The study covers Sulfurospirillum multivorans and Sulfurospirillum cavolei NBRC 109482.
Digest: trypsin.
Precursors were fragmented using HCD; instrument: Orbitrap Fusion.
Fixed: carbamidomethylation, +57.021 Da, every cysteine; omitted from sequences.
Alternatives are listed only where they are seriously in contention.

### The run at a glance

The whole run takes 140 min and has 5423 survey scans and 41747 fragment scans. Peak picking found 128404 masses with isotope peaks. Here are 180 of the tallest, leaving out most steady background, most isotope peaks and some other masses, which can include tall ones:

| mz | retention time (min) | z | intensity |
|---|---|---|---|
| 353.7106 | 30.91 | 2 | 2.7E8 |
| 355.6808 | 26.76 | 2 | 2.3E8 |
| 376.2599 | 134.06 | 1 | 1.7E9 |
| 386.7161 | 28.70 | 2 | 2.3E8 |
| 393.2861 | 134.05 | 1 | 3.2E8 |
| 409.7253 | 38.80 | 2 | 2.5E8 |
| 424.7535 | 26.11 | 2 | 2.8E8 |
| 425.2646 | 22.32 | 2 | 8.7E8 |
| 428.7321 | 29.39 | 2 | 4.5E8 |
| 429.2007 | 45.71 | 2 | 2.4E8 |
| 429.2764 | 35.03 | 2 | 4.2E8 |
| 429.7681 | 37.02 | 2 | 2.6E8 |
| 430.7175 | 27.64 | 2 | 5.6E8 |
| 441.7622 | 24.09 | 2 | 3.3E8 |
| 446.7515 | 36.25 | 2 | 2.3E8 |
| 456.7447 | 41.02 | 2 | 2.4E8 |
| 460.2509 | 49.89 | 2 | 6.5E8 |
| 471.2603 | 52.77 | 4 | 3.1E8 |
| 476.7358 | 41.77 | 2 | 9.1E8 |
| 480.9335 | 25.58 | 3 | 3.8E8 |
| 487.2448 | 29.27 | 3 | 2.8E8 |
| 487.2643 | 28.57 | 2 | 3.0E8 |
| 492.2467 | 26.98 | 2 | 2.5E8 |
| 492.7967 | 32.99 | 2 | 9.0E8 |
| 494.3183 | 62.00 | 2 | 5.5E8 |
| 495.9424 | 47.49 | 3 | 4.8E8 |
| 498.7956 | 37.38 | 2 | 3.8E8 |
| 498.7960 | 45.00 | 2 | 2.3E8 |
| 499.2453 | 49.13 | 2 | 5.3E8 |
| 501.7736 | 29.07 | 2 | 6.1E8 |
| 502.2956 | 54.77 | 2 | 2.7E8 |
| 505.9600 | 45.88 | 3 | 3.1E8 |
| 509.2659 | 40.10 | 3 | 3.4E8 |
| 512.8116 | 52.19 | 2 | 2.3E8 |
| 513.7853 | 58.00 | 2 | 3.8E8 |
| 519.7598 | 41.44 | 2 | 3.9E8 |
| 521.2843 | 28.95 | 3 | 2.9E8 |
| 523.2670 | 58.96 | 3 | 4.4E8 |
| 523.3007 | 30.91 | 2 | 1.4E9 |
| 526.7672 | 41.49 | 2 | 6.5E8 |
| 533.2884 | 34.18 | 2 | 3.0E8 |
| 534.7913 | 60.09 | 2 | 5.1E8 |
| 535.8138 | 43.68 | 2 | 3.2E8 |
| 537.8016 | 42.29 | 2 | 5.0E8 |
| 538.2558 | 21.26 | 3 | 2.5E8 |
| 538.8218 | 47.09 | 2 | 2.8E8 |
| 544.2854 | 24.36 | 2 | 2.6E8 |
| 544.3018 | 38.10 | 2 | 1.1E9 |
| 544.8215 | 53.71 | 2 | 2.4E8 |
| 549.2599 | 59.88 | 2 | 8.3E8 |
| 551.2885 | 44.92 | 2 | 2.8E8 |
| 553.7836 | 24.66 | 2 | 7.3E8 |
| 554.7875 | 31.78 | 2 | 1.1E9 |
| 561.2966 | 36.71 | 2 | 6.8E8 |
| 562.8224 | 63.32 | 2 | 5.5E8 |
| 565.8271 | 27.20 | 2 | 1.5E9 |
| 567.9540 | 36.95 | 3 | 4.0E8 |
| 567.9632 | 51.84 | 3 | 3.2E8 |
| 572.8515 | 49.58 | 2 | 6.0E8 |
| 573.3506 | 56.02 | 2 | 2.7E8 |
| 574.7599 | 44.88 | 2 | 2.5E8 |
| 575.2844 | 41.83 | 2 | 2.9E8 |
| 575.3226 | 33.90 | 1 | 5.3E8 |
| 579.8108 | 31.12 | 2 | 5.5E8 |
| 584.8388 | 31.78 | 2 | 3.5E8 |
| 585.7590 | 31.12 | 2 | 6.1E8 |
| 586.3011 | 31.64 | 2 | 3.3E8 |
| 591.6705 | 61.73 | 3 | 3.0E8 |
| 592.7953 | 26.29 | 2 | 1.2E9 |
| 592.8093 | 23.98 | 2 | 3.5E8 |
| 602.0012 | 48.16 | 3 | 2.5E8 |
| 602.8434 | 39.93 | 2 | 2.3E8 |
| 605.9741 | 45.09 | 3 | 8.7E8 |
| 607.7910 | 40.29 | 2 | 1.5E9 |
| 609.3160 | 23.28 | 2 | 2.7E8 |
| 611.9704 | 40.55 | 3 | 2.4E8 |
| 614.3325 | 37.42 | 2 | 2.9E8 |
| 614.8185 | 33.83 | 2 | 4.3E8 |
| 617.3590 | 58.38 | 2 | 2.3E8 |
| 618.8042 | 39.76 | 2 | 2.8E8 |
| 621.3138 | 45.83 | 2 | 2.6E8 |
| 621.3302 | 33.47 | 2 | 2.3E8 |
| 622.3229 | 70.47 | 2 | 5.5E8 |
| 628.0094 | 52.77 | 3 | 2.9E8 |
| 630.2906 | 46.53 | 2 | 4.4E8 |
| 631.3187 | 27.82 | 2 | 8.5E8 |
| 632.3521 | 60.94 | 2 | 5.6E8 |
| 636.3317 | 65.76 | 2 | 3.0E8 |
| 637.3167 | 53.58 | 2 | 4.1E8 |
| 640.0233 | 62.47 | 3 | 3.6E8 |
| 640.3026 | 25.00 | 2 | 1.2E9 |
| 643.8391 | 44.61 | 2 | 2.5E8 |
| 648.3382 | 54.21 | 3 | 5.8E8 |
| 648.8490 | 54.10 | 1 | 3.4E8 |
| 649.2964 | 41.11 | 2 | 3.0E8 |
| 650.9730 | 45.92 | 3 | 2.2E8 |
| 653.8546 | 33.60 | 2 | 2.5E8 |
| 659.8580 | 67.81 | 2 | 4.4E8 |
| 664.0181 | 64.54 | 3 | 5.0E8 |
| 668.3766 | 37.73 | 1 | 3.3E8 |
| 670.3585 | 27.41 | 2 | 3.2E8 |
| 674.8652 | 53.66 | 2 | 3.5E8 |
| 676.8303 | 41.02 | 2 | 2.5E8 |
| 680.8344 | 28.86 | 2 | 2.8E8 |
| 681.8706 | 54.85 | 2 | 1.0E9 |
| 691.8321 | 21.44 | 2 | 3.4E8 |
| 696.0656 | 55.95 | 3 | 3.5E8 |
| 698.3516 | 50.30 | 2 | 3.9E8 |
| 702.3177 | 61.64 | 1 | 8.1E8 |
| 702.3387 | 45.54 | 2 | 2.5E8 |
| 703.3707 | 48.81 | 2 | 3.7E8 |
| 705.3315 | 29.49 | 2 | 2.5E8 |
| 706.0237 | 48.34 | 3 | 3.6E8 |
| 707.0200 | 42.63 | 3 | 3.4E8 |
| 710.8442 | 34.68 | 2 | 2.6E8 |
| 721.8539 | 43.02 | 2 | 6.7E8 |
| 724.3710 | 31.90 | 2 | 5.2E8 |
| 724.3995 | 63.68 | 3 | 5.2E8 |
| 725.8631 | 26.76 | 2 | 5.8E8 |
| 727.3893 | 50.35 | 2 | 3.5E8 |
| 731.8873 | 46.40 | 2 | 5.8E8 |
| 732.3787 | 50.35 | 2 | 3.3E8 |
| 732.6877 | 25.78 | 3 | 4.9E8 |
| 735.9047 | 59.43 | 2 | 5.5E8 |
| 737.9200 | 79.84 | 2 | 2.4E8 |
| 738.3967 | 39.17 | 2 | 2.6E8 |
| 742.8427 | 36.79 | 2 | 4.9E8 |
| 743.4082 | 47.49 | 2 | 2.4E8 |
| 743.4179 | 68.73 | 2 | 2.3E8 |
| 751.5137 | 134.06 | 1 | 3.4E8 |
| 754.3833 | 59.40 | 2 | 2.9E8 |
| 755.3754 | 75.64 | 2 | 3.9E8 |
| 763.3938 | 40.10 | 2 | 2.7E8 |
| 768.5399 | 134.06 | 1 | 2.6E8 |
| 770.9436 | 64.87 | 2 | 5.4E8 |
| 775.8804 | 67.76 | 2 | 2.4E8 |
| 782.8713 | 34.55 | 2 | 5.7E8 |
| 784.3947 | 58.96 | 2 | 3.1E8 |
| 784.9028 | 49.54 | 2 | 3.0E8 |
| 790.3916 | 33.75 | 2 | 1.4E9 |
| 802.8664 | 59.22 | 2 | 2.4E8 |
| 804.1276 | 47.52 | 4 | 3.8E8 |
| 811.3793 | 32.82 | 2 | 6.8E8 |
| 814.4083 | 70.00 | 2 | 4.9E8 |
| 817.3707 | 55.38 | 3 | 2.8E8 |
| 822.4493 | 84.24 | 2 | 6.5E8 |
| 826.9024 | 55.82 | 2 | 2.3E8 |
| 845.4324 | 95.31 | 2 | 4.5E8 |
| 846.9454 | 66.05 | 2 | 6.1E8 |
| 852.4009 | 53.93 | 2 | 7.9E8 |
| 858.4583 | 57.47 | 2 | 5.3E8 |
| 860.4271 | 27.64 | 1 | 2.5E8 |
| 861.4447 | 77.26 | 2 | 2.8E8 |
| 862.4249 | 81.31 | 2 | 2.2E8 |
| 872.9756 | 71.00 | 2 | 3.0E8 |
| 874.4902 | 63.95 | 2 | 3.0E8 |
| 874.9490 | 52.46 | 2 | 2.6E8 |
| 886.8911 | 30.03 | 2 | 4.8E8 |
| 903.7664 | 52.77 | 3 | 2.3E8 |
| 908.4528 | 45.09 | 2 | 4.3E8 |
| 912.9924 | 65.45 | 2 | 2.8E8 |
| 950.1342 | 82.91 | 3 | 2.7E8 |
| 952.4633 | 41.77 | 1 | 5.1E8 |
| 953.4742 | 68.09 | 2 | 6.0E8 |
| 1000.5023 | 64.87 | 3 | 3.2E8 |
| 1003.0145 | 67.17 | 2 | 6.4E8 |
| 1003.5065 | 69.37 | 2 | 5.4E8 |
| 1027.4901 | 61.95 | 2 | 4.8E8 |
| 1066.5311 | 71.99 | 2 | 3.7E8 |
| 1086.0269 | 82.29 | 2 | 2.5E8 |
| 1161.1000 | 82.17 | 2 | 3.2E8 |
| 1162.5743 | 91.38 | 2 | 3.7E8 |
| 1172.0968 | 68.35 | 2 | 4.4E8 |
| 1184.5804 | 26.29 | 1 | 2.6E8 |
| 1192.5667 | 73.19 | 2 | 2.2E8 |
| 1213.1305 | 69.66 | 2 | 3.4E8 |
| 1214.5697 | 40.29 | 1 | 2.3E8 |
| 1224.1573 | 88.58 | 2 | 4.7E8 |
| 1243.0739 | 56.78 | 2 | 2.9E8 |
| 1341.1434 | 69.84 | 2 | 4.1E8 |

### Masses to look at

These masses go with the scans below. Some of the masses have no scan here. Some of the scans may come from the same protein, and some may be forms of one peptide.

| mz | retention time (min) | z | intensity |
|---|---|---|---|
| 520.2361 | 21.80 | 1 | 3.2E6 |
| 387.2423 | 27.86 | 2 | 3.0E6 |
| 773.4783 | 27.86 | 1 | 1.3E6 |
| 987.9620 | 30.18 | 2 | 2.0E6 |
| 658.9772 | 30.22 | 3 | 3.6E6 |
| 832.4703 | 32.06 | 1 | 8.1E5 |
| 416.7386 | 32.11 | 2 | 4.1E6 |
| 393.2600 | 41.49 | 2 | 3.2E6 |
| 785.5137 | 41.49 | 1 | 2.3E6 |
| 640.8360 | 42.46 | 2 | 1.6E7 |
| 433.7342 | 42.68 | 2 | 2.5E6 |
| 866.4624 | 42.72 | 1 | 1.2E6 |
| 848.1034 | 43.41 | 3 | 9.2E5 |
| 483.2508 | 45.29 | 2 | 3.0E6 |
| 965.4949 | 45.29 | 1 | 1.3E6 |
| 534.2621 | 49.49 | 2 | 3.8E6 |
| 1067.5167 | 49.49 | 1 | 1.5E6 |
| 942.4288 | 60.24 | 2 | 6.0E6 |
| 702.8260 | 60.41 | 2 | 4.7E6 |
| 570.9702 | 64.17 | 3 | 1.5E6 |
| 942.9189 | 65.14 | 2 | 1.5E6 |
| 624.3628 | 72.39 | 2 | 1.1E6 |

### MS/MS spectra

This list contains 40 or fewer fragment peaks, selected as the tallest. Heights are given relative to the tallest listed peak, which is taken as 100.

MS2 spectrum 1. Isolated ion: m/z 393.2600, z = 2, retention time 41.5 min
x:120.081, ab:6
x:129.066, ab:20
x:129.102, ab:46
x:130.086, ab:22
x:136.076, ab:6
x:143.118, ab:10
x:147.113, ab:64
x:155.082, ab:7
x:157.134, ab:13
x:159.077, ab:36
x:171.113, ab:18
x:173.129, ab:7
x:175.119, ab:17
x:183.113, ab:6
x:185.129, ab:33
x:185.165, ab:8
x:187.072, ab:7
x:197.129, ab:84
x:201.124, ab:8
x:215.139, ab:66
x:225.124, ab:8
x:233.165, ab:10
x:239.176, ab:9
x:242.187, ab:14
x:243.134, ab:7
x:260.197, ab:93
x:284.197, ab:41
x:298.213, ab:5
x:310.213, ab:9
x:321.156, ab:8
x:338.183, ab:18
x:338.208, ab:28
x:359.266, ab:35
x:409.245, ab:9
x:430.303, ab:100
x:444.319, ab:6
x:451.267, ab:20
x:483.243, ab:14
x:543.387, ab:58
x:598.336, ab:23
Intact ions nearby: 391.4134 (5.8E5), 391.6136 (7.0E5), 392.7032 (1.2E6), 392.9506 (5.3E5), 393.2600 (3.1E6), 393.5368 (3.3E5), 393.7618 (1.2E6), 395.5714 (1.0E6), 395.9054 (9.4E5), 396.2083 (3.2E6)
Peaks accounted for: {"y(1)": 147.113, "y(2)": 260.197, "y(3)": 359.266, "y(4)": 430.303, "y(5)": 543.387, "b(2)": 243.134, "y(1)-H2O": 129.102, "y(1)-NH3": 130.086, "y(2)-H2O": 242.187, "b(2)-H2O": 225.124, "b(3)-H2O": 338.208, "b(4)-H2O": 409.245, "a(2)": 215.139, "int(AV-CO)": 143.118, "int(IA-CO)": 157.134, "int(AV)": 171.113, "int(IA)": 185.129, "int(IAV)": 284.197, "int(IIA)": 298.213}
Match: EIIAVLK
How sure: confident, 99%
Protein: Shikimate kinase (aroK, A0AA86AN34)

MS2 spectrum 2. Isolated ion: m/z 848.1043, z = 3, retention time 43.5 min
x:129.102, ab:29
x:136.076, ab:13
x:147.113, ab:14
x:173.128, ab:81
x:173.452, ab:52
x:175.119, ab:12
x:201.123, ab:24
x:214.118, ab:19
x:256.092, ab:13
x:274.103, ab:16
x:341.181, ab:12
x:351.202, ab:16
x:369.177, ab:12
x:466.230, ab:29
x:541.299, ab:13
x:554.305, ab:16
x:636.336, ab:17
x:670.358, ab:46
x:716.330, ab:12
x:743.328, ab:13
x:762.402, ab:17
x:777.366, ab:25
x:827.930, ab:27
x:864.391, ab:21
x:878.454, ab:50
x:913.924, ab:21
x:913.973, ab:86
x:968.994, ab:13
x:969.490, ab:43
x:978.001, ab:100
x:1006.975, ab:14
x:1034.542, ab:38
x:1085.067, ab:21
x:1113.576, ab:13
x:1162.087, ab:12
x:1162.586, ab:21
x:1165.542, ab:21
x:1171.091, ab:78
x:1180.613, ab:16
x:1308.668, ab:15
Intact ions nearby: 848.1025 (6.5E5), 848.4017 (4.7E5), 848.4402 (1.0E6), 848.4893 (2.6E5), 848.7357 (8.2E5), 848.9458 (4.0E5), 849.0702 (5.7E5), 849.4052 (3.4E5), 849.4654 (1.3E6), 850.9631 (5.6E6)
Peaks accounted for: {"y(1)": 175.119, "y(4)": 554.305, "y(11)(2+)": 670.358, "y(14)(2+)": 827.930, "y(15)(2+)": 878.454, "y(16)(2+)": 913.973, "y(17)(2+)": 978.001, "y(18)(2+)": 1034.542, "y(19)(2+)": 1085.067, "y(20)(2+)": 1113.576, "y(21)(2+)": 1171.091, "b(2)": 201.123, "y(17)-H2O(2+)": 968.994, "y(17)-NH3(2+)": 969.490, "y(21)-H2O(2+)": 1162.087, "y(21)-NH3(2+)": 1162.586, "a(2)": 173.128, "int(N[Deamidated]GT-H2O)": 256.092, "int(N[Deamidated]GT)": 274.103}
Match: SLN[Deamidated]GTIQATSIDTGIKDRDEHLR isolated at M+1
How sure: fairly confident, 90%
Protein: YceI family protein (SMUL_2912, A0AA86DZ99)

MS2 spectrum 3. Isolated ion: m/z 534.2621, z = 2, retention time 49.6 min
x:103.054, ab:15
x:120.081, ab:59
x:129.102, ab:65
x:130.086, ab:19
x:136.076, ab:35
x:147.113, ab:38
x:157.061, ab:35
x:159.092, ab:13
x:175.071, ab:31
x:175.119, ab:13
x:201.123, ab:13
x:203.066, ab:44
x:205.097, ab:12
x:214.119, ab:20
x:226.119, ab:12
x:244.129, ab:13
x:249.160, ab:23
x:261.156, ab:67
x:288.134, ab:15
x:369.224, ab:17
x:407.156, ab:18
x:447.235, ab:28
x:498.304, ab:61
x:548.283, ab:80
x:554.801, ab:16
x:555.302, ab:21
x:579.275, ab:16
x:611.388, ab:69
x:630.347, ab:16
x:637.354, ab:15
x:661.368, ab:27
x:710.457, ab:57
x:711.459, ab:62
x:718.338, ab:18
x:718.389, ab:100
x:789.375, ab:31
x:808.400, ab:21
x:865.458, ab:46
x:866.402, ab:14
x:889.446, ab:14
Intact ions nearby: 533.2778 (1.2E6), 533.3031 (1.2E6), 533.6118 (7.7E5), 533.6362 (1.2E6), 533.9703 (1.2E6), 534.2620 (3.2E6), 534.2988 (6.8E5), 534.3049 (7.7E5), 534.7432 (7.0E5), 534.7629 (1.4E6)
Peaks accounted for: {"y(1)": 147.113, "y(2)": 261.156, "y(3)": 447.235, "y(4)": 548.283, "y(5)": 661.368, "y(6)": 718.389, "y(7)": 865.458, "b(2)": 203.066, "b(4)": 407.156, "y(1)-H2O": 129.102, "y(1)-NH3": 130.086, "y(2)-NH3": 244.129, "a(2)": 175.071, "int(FG)": 205.097, "int(TW)": 288.134, "immonium F": 120.081, "immonium W": 159.092}
Match: SDFGITWNK
How sure: confident, 99%
Protein: YceI family protein (SMUL_2912, A0AA86DZ99)

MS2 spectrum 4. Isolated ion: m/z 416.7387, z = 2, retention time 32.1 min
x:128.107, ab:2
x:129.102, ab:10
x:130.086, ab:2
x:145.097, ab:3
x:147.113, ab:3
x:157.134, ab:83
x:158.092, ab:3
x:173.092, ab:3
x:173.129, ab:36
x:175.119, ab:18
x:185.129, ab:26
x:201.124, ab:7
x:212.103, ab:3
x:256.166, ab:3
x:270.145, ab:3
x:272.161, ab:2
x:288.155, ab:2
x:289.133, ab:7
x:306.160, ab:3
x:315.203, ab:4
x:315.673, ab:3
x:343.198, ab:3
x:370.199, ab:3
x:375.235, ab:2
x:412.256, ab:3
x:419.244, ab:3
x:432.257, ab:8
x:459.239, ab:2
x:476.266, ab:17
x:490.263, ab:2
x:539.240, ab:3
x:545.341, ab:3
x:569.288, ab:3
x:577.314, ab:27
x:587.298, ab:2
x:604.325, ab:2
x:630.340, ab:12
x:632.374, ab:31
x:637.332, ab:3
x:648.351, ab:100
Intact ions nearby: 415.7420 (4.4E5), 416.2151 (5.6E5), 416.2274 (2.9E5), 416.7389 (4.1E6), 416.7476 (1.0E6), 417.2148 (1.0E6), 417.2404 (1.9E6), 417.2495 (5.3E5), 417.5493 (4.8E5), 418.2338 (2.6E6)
Peaks accounted for: {"y(1)": 175.119, "y(2)": 306.160, "y(3)": 419.244, "y(4)": 476.266, "y(5)": 577.314, "y(6)": 648.351, "b(2)": 185.129, "b(3)": 256.166, "y(1)-NH3": 158.092, "y(2)-NH3": 289.133, "y(4)-NH3": 459.239, "y(6)-H2O": 630.340, "y(6)-H2O(2+)": 315.673, "a(2)": 157.134, "int(AT-CO)": 145.097, "int(AT)": 173.092, "int(TGL)": 272.161, "int(IATG)": 343.198}
Match: AIATGLMR
How sure: confident, 99%
Protein: DarT domain-containing protein (SMUL_2551, A0AA86DYZ0)
Probably co-isolated: SISISVAR (2+), giving b(2) 201.124, b(3) 288.155, y(4) 432.257, y(5) 545.341, y(6) 632.374

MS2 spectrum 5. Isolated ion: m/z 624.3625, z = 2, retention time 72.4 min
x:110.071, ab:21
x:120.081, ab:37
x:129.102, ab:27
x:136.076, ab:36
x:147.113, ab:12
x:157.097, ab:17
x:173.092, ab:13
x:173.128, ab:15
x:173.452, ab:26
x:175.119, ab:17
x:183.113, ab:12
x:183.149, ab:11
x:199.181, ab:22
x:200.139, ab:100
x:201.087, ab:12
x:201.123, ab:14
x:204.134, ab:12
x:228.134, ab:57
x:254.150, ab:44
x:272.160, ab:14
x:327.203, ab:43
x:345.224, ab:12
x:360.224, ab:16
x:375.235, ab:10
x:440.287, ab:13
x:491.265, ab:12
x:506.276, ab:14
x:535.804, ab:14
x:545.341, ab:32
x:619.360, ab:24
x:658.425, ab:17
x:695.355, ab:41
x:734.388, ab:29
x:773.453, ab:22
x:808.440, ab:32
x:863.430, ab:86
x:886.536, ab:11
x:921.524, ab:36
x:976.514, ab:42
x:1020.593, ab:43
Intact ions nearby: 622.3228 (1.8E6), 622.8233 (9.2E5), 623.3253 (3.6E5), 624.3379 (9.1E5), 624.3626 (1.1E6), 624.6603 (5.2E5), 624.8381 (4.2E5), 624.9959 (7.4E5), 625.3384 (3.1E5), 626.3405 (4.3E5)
Peaks accounted for: {"y(1)": 147.113, "y(2)": 204.134, "y(4)": 360.224, "y(5)": 491.265, "y(7)": 695.355, "y(8)": 808.440, "y(9)": 921.524, "y(10)": 1020.593, "b(2)": 228.134, "b(3)": 327.203, "b(4)": 440.287, "y(1)-H2O": 129.102, "a(2)": 200.139, "int(GV)": 157.097, "immonium F": 120.081}
Match: NIVLIGFMGVGK
How sure: confident, 99%
Protein: Shikimate kinase (aroK, A0AA86AN34)

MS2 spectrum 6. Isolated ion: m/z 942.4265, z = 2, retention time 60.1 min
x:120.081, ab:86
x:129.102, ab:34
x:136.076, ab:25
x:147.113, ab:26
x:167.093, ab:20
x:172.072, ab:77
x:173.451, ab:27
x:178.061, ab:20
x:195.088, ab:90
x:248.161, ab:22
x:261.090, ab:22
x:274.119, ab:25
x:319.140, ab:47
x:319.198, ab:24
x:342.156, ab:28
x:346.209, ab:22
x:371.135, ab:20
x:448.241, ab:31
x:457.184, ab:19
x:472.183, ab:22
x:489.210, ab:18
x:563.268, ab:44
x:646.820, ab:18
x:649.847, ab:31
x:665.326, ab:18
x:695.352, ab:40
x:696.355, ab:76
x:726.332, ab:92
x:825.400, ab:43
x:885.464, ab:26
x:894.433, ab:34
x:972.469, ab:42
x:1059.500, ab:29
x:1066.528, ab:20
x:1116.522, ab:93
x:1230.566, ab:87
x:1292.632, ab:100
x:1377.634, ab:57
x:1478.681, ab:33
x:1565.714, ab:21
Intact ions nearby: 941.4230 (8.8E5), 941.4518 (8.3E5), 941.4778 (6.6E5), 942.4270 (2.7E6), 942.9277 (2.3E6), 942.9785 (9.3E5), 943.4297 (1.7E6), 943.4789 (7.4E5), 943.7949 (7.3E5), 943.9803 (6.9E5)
Peaks accounted for: {"y(1)": 147.113, "y(2)": 248.161, "y(3)": 319.198, "y(4)": 448.241, "y(5)": 563.268, "y(6)": 726.332, "y(7)": 825.400, "y(8)": 972.469, "y(9)": 1059.500, "y(10)": 1116.522, "y(11)": 1230.566, "y(12)": 1377.634, "y(13)": 1478.681, "y(14)": 1565.714, "b(2)": 172.072, "b(3)": 319.140, "y(1)-H2O": 129.102, "b(5)-H2O": 489.210, "immonium F": 120.081, "immonium Y": 136.076}
Match: GNFSTFNGSFVYDEATK
How sure: confident, 99%
Protein: YceI family protein (SMUL_2912, A0AA86DZ99)

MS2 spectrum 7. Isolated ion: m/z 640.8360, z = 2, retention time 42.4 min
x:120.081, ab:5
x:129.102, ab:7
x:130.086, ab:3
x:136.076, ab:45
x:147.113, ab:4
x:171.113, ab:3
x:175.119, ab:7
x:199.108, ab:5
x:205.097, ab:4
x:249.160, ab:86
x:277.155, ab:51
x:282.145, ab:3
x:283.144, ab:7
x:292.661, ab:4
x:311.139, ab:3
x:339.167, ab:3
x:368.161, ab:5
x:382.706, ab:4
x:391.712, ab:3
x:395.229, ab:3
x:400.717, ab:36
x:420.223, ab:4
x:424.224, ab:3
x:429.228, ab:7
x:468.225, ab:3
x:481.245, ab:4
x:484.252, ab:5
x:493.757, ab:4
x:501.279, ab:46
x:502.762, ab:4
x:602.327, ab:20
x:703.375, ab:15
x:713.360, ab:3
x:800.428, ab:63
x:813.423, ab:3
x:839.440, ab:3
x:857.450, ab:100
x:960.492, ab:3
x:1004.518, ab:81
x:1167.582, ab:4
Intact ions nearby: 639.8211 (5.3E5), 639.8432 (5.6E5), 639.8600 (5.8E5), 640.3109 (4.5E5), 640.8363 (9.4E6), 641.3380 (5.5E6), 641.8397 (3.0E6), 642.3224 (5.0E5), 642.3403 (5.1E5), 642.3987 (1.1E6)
Peaks accounted for: {"y(1)": 175.119, "y(4)": 501.279, "y(5)": 602.327, "y(6)": 703.375, "y(7)": 800.428, "y(7)(2+)": 400.717, "y(8)": 857.450, "y(8)(2+)": 429.228, "y(9)": 1004.518, "y(9)(2+)": 502.762, "y(10)": 1167.582, "b(2)": 277.155, "b(3)": 424.224, "b(4)": 481.245, "y(4)-NH3": 484.252, "y(5)-H2O(2+)": 292.661, "y(7)-H2O(2+)": 391.712, "y(8)-H2O": 839.440, "y(8)-H2O(2+)": 420.223, "y(9)-H2O(2+)": 493.757, "b(9)-H2O": 960.492, "a(2)": 249.160, "int(PT-CO)": 171.113, "int(PT)": 199.108, "int(FG)": 205.097, "int(YF-CO)": 283.144, "int(YF)": 311.139, "int(YFG)": 368.161, "immonium F": 120.081, "immonium Y": 136.076}
Match: LYFGPTTPTQR
How sure: confident, 99%
Protein: DarT domain-containing protein (SMUL_2551, A0AA86DYZ0)

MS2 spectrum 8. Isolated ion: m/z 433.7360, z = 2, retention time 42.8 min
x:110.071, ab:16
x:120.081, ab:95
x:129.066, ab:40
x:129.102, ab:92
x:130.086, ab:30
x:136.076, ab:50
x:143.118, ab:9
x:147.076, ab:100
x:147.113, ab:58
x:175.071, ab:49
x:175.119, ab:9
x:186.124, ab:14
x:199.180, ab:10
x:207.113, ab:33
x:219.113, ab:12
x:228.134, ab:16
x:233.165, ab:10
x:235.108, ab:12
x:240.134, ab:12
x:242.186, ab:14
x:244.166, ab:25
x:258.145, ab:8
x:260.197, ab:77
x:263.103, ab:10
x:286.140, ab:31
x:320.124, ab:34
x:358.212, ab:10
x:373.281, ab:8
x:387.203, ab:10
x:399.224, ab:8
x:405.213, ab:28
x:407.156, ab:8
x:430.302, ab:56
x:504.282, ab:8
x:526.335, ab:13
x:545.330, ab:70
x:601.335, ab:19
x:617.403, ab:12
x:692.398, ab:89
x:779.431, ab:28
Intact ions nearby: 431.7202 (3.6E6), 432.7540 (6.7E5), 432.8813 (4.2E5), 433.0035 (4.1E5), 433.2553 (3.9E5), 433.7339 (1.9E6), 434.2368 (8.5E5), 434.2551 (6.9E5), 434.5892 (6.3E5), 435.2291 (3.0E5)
Peaks accounted for: {"y(1)": 147.113, "y(2)": 260.197, "y(3)": 373.281, "y(4)": 430.302, "y(5)": 545.330, "y(6)": 692.398, "y(7)": 779.431, "b(2)": 175.071, "y(1)-H2O": 129.102, "y(1)-NH3": 130.086, "y(2)-H2O": 242.186, "a(2)": 147.076, "int(SF-CO)": 207.113, "int(SF)": 235.108, "int(FD)": 263.103, "int(DGI)": 286.140, "int(FDG)": 320.124, "int(DGIL)": 399.224, "int(SFDG)": 407.156, "immonium F": 120.081}
Match: SSFDGILK
How sure: confident, 99%
Protein: Shikimate kinase (aroK, A0AA86AN34)

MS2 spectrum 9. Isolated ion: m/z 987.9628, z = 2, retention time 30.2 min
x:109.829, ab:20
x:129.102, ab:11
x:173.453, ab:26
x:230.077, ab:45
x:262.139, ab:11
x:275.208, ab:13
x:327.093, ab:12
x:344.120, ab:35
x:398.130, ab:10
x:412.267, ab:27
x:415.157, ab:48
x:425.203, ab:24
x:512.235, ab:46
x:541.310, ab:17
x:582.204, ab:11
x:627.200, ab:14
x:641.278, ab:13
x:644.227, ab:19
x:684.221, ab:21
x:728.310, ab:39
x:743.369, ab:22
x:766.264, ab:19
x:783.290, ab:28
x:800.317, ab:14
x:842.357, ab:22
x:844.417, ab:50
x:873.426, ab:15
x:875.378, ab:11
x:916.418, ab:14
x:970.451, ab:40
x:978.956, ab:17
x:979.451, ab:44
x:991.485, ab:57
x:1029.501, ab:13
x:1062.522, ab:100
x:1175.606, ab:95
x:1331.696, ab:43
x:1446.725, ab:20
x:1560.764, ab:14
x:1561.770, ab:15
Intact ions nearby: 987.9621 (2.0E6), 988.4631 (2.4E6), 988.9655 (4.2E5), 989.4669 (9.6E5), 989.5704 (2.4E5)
Peaks accounted for: {"y(2)": 275.208, "y(3)": 412.267, "y(4)": 541.310, "y(6)": 743.369, "y(7)": 844.417, "y(8)": 991.485, "y(9)": 1062.522, "y(10)": 1175.606, "y(12)": 1331.696, "y(13)": 1446.725, "y(14)": 1560.764, "y(16)(2+)": 873.426, "b(2)": 230.077, "b(3)": 344.120, "b(4)": 415.157, "b(6)": 644.227, "b(8)": 800.317, "y(1)-H2O": 129.102, "b(3)-NH3": 327.093, "b(4)-NH3": 398.130, "b(6)-NH3": 627.200, "b(7)-NH3": 684.221, "b(8)-NH3": 783.290, "precursor-H2O(2+)": 978.956, "precursor-NH3(2+)": 979.451, "y(14) M+1": 1561.770}
Match: NDNANDGVIAFTSDEHKK
How sure: confident, 99%
Protein: DarT domain-containing protein (SMUL_2551, A0AA86DYZ0)

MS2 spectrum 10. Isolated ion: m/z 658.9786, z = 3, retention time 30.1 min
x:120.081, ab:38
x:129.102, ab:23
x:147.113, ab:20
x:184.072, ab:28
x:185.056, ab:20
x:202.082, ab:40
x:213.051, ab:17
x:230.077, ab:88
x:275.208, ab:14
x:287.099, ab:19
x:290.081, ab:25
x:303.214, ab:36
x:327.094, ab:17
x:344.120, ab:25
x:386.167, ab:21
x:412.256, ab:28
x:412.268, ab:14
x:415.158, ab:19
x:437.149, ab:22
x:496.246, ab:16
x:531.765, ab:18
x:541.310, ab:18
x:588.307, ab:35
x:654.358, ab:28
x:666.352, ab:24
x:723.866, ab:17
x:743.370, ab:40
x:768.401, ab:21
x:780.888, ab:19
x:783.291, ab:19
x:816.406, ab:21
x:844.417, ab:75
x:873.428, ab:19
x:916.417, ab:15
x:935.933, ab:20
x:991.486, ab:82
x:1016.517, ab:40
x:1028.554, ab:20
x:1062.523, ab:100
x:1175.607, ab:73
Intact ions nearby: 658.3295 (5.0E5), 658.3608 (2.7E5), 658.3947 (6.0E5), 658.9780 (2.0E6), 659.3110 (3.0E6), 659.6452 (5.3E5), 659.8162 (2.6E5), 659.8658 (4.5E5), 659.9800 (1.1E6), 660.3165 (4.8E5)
The same neutral mass as scan 9, at another charge and at about the same time. Recurring here: scan 9's y(3), y(4), y(6), y(7), y(8), y(9), y(10) and y(16)(2+).
Peaks accounted for: {"y(1)": 147.113, "y(2)": 275.208, "y(3)": 412.268, "y(4)": 541.310, "y(6)": 743.370, "y(7)": 844.417, "y(8)": 991.486, "y(8)(2+)": 496.246, "y(9)": 1062.523, "y(9)(2+)": 531.765, "y(10)": 1175.607, "y(10)(2+)": 588.307, "y(12)(2+)": 666.352, "y(13)(2+)": 723.866, "y(14)(2+)": 780.888, "y(15)(2+)": 816.406, "y(16)(2+)": 873.428, "b(2)": 230.077, "b(3)": 344.120, "b(4)": 415.158, "y(1)-H2O": 129.102, "b(2)-NH3": 213.051, "b(3)-NH3": 327.094, "b(8)-NH3": 783.291, "a(2)": 202.082, "int(NDG)": 287.099, "int(NDGV)": 386.167, "immonium F": 120.081}
Match: NDNANDGVIAFTSDEHKK
How sure: confident, 99%
Protein: DarT domain-containing protein (SMUL_2551, A0AA86DYZ0)

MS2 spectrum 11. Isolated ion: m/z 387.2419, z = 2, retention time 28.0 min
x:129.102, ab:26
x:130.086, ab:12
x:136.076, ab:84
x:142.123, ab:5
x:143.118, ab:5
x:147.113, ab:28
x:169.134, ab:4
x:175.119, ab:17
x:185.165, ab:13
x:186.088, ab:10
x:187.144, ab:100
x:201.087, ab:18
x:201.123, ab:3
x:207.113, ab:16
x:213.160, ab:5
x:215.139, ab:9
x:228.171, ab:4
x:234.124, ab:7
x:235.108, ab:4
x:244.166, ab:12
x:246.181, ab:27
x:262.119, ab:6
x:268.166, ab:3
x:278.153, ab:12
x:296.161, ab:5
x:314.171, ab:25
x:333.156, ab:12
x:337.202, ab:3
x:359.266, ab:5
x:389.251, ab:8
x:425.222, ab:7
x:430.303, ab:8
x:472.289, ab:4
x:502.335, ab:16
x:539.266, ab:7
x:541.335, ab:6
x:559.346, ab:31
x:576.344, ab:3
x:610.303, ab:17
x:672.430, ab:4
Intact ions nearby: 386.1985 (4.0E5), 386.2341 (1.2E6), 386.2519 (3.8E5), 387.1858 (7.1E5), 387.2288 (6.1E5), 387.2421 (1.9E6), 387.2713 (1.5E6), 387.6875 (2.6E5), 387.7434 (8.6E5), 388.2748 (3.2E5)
Peaks accounted for: {"y(1)": 147.113, "y(2)": 246.181, "y(3)": 359.266, "y(4)": 430.303, "y(5)": 559.346, "y(6)": 672.430, "b(2)": 215.139, "y(1)-H2O": 129.102, "y(1)-NH3": 130.086, "y(2)-H2O": 228.171, "y(5)-H2O": 541.335, "a(2)": 187.144, "int(IEA-H2O)": 296.161, "int(IEA)": 314.171}
Match: TIEAIVK
How sure: confident, 99%
Protein: Shikimate kinase (aroK, A0AA86AN34)

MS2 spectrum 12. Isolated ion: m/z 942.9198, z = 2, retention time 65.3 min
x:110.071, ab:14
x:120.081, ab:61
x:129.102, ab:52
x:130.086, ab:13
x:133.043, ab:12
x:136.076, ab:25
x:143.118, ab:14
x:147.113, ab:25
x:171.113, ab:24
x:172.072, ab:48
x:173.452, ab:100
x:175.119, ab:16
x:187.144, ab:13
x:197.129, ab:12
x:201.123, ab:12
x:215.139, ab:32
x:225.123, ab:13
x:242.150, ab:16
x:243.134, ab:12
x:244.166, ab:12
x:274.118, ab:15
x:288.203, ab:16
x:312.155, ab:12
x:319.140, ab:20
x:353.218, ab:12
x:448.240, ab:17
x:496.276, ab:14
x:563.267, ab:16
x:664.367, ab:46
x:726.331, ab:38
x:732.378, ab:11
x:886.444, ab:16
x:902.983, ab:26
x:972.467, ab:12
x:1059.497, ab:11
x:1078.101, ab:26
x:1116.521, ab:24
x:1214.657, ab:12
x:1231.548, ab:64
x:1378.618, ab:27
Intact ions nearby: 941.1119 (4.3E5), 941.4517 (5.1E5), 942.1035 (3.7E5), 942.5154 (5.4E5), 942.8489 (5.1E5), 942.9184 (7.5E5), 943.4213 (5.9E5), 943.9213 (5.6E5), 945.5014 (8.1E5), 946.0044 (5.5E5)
Relative to scan 6, this peptide measures about 0.99 Da heavier. The peaks in common include that scan's b(3), y(1), y(4), y(5), y(6), y(8), y(9) and y(10). Shifted by that mass: that scan's y(11) to 1231.548, y(12) to 1378.618.
Peaks accounted for: {"y(1)": 147.113, "y(4)": 448.240, "y(5)": 563.267, "y(6)": 726.331, "y(8)": 972.467, "y(9)": 1059.497, "y(10)": 1116.521, "y(11)": 1231.548, "y(12)": 1378.618, "b(2)": 172.072, "b(3)": 319.140, "y(1)-H2O": 129.102, "y(1)-NH3": 130.086, "immonium F": 120.081, "immonium Y": 136.076}
Match: GNFSTFN[Deamidated]GSFVYDEATK
How sure: confident, 99%
Protein: YceI family protein (SMUL_2912, A0AA86DZ99)

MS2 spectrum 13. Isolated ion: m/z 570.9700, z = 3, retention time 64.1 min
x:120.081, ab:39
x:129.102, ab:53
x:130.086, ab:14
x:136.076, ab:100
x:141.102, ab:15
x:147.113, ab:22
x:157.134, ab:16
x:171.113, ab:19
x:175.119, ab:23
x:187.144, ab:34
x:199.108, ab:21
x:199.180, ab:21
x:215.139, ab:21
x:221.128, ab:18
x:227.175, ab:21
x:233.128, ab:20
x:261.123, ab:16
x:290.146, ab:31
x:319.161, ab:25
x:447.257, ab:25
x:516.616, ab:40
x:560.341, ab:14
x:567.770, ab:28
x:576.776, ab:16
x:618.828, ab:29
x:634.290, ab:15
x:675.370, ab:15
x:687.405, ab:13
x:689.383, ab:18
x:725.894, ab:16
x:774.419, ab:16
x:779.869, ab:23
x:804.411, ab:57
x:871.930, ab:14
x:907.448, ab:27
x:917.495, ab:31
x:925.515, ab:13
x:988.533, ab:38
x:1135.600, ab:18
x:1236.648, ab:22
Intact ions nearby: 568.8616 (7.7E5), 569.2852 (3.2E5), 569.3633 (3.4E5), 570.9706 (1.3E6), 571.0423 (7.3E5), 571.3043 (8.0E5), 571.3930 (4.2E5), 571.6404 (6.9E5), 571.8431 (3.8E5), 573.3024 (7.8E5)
Peaks accounted for: {"y(1)": 147.113, "y(3)": 319.161, "y(4)": 447.257, "y(5)": 560.341, "y(6)": 689.383, "y(7)": 804.411, "y(8)": 917.495, "y(9)": 988.533, "y(10)": 1135.600, "y(11)": 1236.648, "y(11)(2+)": 618.828, "y(12)(2+)": 675.370, "y(13)(2+)": 725.894, "y(14)(2+)": 774.419, "y(14)(3+)": 516.616, "b(2)": 261.123, "y(1)-H2O": 129.102, "y(1)-NH3": 130.086, "a(2)": 233.128, "int(PT-CO)": 171.113, "int(TI-CO)": 187.144, "int(PT)": 199.108, "int(TI)": 215.139, "immonium F": 120.081, "immonium Y": 136.076}
Match: YPTITFALDEIKGDK
How sure: confident, 99%
Protein: YceI family protein (SMUL_2912, A0AA86DZ99)

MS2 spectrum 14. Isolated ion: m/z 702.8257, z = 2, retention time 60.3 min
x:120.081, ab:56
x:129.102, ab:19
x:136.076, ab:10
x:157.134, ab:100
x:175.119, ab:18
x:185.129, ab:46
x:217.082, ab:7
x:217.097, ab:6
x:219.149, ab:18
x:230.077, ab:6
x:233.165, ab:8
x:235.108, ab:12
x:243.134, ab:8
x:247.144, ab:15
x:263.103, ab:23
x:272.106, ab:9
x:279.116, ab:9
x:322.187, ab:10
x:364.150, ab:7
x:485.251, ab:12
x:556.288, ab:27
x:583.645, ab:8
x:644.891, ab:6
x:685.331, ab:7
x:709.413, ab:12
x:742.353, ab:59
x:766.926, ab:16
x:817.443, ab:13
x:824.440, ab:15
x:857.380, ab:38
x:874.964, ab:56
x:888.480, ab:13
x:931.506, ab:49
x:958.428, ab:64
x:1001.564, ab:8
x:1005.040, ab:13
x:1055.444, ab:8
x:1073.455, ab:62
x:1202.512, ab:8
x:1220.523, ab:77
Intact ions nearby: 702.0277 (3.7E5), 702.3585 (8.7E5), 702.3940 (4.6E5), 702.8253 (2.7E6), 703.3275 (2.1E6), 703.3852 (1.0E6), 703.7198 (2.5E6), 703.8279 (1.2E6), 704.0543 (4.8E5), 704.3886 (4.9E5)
Peaks accounted for: {"y(1)": 175.119, "y(2)": 322.187, "y(3)": 485.251, "y(4)": 556.288, "y(5)": 685.331, "y(6)": 742.353, "y(7)": 857.380, "y(8)": 958.428, "y(9)": 1073.455, "y(10)": 1220.523, "b(2)": 185.129, "y(9)-H2O": 1055.444, "y(10)-H2O": 1202.512, "a(2)": 157.134, "int(DT)": 217.082, "int(AY)": 235.108, "int(FD)": 263.103, "int(FDT)": 364.150, "immonium F": 120.081, "immonium Y": 136.076}
Match: AIFDTDGEAYFR
How sure: confident, 99%
Protein: Shikimate kinase (aroK, A0AA86AN34)

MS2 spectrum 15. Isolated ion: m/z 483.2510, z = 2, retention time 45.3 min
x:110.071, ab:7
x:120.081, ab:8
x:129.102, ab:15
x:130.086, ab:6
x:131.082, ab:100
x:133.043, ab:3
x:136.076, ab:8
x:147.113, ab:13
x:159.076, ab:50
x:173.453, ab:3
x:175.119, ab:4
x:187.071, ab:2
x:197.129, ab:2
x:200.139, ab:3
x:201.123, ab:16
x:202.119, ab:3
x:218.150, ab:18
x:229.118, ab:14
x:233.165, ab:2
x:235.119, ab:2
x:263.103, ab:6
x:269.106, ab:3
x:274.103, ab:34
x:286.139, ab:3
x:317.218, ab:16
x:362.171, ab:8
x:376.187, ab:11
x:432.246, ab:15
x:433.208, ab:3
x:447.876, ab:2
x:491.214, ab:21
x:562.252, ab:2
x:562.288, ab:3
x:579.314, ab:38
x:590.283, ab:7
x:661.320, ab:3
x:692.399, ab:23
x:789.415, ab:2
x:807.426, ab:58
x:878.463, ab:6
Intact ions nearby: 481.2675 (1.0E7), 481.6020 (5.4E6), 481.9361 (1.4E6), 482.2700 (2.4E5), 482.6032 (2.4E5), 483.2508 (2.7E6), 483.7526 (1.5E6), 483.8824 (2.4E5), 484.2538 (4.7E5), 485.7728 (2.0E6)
Peaks accounted for: {"y(1)": 147.113, "y(2)": 218.150, "y(3)": 317.218, "y(4)": 432.246, "y(5)": 579.314, "y(6)": 692.399, "y(7)": 807.426, "y(8)": 878.463, "b(2)": 159.076, "b(3)": 274.103, "y(1)-H2O": 129.102, "y(1)-NH3": 130.086, "y(2)-H2O": 200.139, "y(2)-NH3": 201.123, "y(5)-NH3": 562.288, "y(7)-H2O": 789.415, "a(2)": 131.082, "int(AD)": 187.071, "int(DL)": 229.118, "int(FD)": 263.103, "int(DVA)": 286.139, "int(FDV)": 362.171, "int(DLF)": 376.187, "int(FDVA)": 433.208, "int(DLFD)": 491.214, "immonium F": 120.081}
Match: SADLFDVAK
How sure: confident, 99%
Protein: YceI family protein (SMUL_2912, A0AA86DZ99)

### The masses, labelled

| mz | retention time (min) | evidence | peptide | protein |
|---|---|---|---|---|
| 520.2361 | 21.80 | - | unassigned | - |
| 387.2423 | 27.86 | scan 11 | TIEAIVK | aroK |
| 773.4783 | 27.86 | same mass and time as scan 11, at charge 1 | TIEAIVK | aroK |
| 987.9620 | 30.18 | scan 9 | NDNANDGVIAFTSDEHKK | DarT domain-containing protein (A0AA86DYZ0) |
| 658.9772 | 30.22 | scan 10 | NDNANDGVIAFTSDEHKK | DarT domain-containing protein (A0AA86DYZ0) |
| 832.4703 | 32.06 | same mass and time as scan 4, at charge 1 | AIATGLMR | DarT domain-containing protein (A0AA86DYZ0) |
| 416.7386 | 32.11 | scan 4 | AIATGLMR | DarT domain-containing protein (A0AA86DYZ0) |
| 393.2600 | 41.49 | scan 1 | EIIAVLK | aroK |
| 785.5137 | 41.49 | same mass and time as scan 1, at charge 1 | EIIAVLK | aroK |
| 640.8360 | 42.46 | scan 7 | LYFGPTTPTQR | DarT domain-containing protein (A0AA86DYZ0) |
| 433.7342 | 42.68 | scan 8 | SSFDGILK | aroK |
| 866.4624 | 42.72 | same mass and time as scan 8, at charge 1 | SSFDGILK | aroK |
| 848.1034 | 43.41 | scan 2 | SLN[Deamidated]GTIQATSIDTGIKDRDEHLR isolated at M+1 | YceI family protein (A0AA86DZ99) |
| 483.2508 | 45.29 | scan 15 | SADLFDVAK | YceI family protein (A0AA86DZ99) |
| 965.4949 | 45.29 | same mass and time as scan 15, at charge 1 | SADLFDVAK | YceI family protein (A0AA86DZ99) |
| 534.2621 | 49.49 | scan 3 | SDFGITWNK | YceI family protein (A0AA86DZ99) |
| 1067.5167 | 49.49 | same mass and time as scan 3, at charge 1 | SDFGITWNK | YceI family protein (A0AA86DZ99) |
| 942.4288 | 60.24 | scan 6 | GNFSTFNGSFVYDEATK | YceI family protein (A0AA86DZ99) |
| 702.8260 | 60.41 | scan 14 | AIFDTDGEAYFR | aroK |
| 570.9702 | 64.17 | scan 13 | YPTITFALDEIKGDK | YceI family protein (A0AA86DZ99) |
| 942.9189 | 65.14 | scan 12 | GNFSTFN[Deamidated]GSFVYDEATK | YceI family protein (A0AA86DZ99) |
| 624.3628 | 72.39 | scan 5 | NIVLIGFMGVGK | aroK |

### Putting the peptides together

- Scans 1, 5, 8, 11 and 14: 5 peptides of Shikimate kinase (aroK, A0AA86AN34). These scans cover residues 8-19, 51-62, 104-111 and 160-173 of its 179 residues.
- Scans 2, 3, 6, 12, 13 and 15: 5 peptides of YceI family protein (SMUL_2912, A0AA86DZ99). These scans cover residues 45-61, 65-111 and 155-163 of its 188 residues.
- Scans 4, 7, 9 and 10: 3 peptides of DarT domain-containing protein (SMUL_2551, A0AA86DYZ0). These scans cover residues 53-78 and 82-92 of its 325 residues.